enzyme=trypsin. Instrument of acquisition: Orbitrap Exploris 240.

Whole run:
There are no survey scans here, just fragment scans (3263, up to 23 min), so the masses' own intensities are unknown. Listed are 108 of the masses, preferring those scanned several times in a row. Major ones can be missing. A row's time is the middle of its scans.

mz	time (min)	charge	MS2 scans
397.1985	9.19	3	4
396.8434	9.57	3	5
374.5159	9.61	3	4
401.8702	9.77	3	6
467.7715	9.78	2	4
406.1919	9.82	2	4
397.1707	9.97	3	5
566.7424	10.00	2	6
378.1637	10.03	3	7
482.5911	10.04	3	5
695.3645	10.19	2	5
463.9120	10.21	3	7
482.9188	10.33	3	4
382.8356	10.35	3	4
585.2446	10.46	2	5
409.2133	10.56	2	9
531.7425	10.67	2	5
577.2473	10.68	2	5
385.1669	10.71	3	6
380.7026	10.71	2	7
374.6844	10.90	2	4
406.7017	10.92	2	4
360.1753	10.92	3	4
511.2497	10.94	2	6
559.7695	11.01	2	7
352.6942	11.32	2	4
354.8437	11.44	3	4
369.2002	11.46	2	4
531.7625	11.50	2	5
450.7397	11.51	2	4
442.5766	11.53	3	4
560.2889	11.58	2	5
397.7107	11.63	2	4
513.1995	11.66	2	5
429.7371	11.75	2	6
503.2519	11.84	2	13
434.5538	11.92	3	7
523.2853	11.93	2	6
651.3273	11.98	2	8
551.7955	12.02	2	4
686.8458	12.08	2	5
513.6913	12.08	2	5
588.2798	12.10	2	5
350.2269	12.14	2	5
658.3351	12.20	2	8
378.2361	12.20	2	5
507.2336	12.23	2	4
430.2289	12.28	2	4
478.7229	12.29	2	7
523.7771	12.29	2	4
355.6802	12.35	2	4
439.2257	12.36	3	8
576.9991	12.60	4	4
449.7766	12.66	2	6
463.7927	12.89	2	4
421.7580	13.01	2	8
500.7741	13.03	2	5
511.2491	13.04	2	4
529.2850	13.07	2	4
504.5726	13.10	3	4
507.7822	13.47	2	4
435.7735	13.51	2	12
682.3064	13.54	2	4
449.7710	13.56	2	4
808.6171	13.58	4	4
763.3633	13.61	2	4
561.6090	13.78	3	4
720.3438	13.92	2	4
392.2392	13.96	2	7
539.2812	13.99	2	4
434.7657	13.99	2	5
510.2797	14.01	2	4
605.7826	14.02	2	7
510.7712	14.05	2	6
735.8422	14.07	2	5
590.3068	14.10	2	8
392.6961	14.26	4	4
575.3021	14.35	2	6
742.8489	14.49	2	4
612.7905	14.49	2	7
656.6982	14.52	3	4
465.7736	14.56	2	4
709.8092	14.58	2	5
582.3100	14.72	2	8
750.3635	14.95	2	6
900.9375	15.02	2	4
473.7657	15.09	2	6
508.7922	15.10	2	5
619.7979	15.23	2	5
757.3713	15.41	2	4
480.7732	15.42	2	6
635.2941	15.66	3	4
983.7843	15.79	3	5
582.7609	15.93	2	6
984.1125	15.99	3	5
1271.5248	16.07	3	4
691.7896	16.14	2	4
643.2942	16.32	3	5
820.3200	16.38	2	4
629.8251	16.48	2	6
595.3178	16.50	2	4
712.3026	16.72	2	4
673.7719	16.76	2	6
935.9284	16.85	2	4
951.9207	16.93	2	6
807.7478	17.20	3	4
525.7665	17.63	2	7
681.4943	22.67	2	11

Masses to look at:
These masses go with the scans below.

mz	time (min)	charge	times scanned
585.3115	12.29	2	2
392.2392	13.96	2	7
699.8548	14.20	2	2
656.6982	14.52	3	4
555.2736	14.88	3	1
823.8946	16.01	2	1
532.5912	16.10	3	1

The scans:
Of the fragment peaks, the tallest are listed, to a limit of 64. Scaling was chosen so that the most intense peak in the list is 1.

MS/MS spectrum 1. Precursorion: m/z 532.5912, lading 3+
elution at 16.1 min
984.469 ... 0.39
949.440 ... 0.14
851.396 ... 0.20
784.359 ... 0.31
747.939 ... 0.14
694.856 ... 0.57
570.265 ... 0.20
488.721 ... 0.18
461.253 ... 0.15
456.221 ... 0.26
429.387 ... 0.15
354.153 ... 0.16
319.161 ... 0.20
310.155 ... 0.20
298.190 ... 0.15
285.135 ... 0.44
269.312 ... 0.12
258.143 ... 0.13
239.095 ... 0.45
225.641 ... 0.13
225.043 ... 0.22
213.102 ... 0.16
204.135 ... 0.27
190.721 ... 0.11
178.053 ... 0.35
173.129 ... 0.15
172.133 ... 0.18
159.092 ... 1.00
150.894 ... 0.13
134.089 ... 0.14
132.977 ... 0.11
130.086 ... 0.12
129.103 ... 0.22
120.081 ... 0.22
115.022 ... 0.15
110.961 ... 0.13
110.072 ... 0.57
Explained peaks: {"204.135": "y2", "319.161": "y3", "456.221": "y4", "570.265": "y5", "784.359": "y7", "984.469": "y9", "129.103": "y1-H2O", "130.086": "y1-NH3", "110.072": "imm. H", "159.092": "imm. W"}
Leading candidate: MWYKSLDVNHDGK via the M+3 peak - confident

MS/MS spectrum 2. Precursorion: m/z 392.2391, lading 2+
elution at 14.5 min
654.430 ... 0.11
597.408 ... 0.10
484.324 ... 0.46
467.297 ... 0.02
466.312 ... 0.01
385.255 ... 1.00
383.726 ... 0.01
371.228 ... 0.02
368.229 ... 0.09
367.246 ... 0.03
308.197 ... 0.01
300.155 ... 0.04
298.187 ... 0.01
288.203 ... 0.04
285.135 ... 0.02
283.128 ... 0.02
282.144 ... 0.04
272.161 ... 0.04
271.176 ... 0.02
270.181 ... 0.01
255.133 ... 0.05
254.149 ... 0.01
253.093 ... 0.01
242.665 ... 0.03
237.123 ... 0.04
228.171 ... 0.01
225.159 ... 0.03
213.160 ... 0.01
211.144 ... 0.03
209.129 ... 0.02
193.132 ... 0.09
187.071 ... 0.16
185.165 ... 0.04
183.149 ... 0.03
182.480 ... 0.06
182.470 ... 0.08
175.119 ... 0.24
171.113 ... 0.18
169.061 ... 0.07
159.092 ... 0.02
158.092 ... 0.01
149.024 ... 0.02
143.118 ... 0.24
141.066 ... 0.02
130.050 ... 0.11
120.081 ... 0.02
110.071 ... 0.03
Explained peaks: none
Leading candidate: unidentified

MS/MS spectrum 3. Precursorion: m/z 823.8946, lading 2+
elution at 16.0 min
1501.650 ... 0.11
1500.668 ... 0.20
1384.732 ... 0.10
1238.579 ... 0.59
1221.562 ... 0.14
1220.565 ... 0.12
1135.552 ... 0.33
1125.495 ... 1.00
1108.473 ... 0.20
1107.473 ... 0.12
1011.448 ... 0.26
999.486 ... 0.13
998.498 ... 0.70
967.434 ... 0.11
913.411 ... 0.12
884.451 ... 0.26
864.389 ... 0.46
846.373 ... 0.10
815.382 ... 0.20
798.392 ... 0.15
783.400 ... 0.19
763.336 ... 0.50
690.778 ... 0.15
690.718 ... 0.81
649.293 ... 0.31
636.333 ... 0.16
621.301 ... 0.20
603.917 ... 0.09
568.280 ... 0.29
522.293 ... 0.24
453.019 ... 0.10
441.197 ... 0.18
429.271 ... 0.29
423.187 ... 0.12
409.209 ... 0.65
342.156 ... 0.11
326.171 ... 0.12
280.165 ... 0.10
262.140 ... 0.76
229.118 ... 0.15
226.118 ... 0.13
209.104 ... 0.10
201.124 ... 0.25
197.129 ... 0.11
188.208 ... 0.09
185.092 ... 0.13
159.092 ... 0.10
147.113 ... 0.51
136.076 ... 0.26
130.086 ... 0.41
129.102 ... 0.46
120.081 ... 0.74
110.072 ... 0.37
Explained peaks: {"147.113": "y1", "262.140": "y2", "409.209": "y3", "522.293": "y4", "636.333": "y5", "783.400": "y6", "884.451": "y7", "998.498": "y8", "1135.552": "y9", "568.280": "y9²⁺", "326.171": "b3", "441.197": "b4", "649.293": "b6", "763.336": "b7", "864.389": "b8", "1011.448": "b9", "1125.495": "b10", "1238.579": "b11", "1500.668": "b13", "129.102": "y1-H2O", "130.086": "y1-NH3", "423.187": "b4-H2O", "846.373": "b8-H2O", "1108.473": "b10-NH3", "1220.565": "b11-H2O", "1221.562": "b11-NH3", "197.129": "a2", "621.301": "a6", "815.382": "parent-NH3²⁺", "209.104": "int(AH)", "110.072": "imm. H", "120.081": "imm. F"}
Leading candidate: (pyro)-QLTDAHNTFNLFDK - confident

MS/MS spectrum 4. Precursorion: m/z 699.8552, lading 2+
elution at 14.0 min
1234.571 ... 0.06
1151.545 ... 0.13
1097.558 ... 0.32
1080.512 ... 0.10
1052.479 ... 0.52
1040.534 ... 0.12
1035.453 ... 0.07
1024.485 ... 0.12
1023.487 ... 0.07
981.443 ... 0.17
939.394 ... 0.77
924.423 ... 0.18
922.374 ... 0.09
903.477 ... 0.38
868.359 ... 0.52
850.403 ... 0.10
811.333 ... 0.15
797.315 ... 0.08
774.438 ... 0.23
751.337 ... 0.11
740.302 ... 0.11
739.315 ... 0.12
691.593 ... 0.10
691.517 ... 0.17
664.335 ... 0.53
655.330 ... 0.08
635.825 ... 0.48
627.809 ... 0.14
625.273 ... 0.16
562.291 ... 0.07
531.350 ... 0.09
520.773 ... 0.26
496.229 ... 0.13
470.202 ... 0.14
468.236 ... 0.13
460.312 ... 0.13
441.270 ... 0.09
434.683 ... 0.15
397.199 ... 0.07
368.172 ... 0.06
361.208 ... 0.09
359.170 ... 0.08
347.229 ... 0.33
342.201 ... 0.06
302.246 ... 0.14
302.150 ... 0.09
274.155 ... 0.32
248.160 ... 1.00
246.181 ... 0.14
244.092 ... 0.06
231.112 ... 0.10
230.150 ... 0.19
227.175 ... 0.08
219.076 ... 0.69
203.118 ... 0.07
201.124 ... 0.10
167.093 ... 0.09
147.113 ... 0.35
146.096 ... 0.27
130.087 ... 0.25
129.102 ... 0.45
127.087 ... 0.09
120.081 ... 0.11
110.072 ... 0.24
Explained peaks: none
Leading candidate: no peptide assigned

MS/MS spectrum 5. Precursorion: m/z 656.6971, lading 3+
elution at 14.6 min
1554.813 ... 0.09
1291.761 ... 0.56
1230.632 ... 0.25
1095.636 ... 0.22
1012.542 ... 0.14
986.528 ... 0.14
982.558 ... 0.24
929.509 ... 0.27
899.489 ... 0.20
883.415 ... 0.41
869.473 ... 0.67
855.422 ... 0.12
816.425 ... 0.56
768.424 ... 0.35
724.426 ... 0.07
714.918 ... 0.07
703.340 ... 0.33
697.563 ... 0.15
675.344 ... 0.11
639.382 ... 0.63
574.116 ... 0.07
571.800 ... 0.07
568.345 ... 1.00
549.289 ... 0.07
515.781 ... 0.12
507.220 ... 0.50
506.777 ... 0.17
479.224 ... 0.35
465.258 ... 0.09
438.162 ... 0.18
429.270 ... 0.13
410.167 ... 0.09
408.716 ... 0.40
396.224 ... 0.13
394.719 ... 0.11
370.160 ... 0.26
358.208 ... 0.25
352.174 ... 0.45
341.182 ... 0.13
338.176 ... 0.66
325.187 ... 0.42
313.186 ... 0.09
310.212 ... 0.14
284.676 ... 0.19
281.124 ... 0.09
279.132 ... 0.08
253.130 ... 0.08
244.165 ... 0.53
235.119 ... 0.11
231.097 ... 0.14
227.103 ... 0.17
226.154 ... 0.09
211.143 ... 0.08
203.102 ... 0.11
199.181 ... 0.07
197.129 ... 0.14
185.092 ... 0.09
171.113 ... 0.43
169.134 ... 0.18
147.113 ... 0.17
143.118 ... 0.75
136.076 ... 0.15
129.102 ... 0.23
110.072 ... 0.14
Explained peaks: {"147.113": "y1", "244.165": "y2", "358.208": "y3", "568.345": "y5", "284.676": "y5²⁺", "639.382": "y6", "768.424": "y7", "869.473": "y8", "982.558": "y9", "1095.636": "y10", "1291.761": "y12", "714.918": "y13²⁺", "899.489": "y16²⁺", "171.113": "b2", "986.528": "b9", "129.102": "y1-H2O", "226.154": "y2-H2O", "341.182": "y3-NH3", "143.118": "a2", "169.134": "int(PV-CO)", "197.129": "int(PV)", "203.102": "int(TE-CO)", "211.143": "int(PL)", "227.103": "int(PE)", "231.097": "int(TE)", "235.119": "int(HP)", "253.130": "int(E(me)H-CO)", "281.124": "int(E(me)H)", "310.212": "int(PVL)", "325.187": "int(PLN)", "370.160": "int(PEE(me))", "396.224": "int(APLN)", "410.167": "int(EE(me)H)", "507.220": "int(PEE(me)H)", "703.340": "int(PEE(me)HPV)", "110.072": "imm. H"}
Leading candidate: VAPEE(me)HPVLLTEAPLNPK - unlikely; alternatively VAPE(me)EHPVLLTEAPLNPK - unlikely; alternatively VAPEEHPILLTEAPLNPK - unlikely

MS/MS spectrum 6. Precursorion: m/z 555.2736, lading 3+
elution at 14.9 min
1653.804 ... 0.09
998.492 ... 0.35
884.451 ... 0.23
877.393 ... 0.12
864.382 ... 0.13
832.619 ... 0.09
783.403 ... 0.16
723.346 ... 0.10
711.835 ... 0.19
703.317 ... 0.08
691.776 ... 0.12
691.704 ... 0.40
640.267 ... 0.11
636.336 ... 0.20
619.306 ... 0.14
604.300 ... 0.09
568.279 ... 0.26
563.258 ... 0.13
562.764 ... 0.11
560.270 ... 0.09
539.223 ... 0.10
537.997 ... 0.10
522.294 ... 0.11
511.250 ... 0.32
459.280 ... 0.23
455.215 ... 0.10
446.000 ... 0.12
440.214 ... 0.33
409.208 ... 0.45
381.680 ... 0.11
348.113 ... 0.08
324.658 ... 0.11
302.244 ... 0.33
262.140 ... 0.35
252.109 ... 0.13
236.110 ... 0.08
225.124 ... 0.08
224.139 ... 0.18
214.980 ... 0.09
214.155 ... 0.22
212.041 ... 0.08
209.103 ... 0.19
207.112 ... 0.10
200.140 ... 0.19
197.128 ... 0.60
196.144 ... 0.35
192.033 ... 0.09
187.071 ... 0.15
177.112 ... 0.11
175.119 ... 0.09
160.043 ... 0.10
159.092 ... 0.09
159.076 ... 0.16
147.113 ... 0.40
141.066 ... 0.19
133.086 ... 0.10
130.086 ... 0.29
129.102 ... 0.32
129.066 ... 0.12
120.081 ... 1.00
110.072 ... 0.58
Compared with scan 3, the neutral mass is about 17.02 Da heavier. Recurring here: scan 3's y2, y3, y4, y5, y6, y7, y8 and y9²⁺.
Explained peaks: {"147.113": "y1", "262.140": "y2", "409.208": "y3", "522.294": "y4", "636.336": "y5", "783.403": "y6", "884.451": "y7", "998.492": "y8", "568.279": "y9²⁺", "711.835": "y12²⁺", "129.102": "y1-H2O", "130.086": "y1-NH3", "619.306": "y5-NH3", "703.317": "y12-NH3²⁺", "224.139": "b2-H2O", "225.124": "b2-NH3", "440.214": "b4-H2O", "511.250": "b5-H2O", "324.658": "b6-H2O²⁺", "381.680": "b7-H2O²⁺", "864.382": "b8-NH3", "562.764": "b10-H2O²⁺", "214.155": "a2", "159.076": "int(DA-CO)", "187.071": "int(DA)", "209.103": "int(AH)", "252.109": "int(HN)", "110.072": "imm. H", "120.081": "imm. F"}
Leading candidate: QLTDAHNTFNLFDK - confident

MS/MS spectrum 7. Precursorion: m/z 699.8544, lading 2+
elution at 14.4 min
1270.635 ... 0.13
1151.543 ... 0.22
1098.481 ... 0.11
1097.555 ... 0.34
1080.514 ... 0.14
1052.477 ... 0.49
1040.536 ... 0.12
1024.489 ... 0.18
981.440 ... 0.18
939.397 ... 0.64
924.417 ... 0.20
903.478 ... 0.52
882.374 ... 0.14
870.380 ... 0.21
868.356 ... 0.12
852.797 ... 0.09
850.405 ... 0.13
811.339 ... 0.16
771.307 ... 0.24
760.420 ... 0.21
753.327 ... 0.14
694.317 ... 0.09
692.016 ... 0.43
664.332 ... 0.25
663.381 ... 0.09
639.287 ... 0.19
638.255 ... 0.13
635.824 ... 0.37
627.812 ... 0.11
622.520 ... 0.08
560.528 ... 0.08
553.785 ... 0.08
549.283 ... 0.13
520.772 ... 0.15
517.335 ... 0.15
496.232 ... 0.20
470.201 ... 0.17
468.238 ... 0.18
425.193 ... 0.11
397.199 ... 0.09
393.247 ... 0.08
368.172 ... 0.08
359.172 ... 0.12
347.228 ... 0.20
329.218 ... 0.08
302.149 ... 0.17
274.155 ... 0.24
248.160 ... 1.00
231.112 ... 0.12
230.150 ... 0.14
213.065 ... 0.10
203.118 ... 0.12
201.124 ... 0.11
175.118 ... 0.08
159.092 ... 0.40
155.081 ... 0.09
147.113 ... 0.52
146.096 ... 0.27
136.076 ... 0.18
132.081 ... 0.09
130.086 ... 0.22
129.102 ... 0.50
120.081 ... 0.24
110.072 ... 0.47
Explained peaks: {"147.113": "y1", "248.160": "y2", "347.228": "y3", "760.420": "y7", "639.287": "b4", "753.327": "b5", "868.356": "b6", "981.440": "b7", "1052.477": "b8", "1151.543": "b9", "129.102": "y1-H2O", "130.086": "y1-NH3", "230.150": "y2-H2O", "329.218": "y3-H2O", "368.172": "b5-H2O²⁺", "1024.489": "a8", "136.076": "imm. Y", "159.092": "imm. W"}
Leading candidate: WM(ox)K(me)YNDIAVTK - likely; alternatively W(ox)MK(me)YNDIAVTK - unlikely
The fragments leave the site open.

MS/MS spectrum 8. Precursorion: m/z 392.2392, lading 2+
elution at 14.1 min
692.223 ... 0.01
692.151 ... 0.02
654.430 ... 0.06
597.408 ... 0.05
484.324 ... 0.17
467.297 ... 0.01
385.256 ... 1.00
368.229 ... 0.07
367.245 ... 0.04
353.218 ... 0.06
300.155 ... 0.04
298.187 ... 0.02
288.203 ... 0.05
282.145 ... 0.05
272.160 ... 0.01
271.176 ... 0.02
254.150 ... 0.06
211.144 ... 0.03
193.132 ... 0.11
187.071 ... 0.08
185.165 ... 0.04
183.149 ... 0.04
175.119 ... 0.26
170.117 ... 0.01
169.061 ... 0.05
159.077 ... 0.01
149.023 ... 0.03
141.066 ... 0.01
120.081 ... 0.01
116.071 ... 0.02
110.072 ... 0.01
Explained peaks: none
Leading candidate: none found

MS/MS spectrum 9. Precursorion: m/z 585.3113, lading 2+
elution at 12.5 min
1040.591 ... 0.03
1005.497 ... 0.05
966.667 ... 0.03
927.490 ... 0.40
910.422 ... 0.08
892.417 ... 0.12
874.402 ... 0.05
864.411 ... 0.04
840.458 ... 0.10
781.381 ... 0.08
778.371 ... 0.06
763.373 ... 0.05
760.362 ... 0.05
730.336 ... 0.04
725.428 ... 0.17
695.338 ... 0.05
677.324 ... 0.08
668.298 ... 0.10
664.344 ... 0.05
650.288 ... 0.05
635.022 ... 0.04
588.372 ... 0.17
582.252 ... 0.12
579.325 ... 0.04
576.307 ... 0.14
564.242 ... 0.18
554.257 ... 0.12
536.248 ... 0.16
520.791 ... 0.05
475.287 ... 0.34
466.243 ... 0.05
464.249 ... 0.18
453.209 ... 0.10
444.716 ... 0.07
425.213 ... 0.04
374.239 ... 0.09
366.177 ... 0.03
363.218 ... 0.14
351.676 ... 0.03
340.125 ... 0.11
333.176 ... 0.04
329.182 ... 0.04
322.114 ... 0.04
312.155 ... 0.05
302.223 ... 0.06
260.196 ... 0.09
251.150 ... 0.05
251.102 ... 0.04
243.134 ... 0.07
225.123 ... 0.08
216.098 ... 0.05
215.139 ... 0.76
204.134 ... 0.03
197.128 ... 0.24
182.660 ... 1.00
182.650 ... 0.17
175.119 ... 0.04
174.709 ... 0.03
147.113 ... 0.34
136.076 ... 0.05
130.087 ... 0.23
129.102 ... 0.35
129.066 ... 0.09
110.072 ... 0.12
Explained peaks: {"147.113": "y1", "260.196": "y2", "588.372": "y5", "725.428": "y6", "363.218": "y6²⁺", "840.458": "y7", "927.490": "y8", "464.249": "y8²⁺", "520.791": "y9²⁺", "243.134": "b2", "582.252": "b5", "910.422": "b8", "129.102": "y1-H2O", "130.087": "y1-NH3", "225.123": "b2-H2O", "312.155": "b3-H2O", "564.242": "b5-H2O", "892.417": "b8-H2O", "1005.497": "b9-H2O", "215.139": "a2", "554.257": "a5", "576.307": "parent-H2O²⁺", "322.114": "int(SDH-H2O)", "329.182": "int(VTQ)", "340.125": "int(SDH)", "453.209": "int(ISDH)", "466.243": "int(HVTQ)", "110.072": "imm. H"}
Leading candidate: EISDHVTQLK - confident

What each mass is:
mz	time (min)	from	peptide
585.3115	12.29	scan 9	EISDHVTQLK
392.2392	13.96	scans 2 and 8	unknown
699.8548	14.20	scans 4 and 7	WM(ox)K(me)YNDIAVTK (site uncertain)
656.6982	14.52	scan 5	VAPEE(me)HPVLLTEAPLNPK (only a guess)
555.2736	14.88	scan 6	QLTDAHNTFNLFDK
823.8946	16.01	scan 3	(pyro)-QLTDAHNTFNLFDK
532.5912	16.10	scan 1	MWYKSLDVNHDGK via the M+3 peak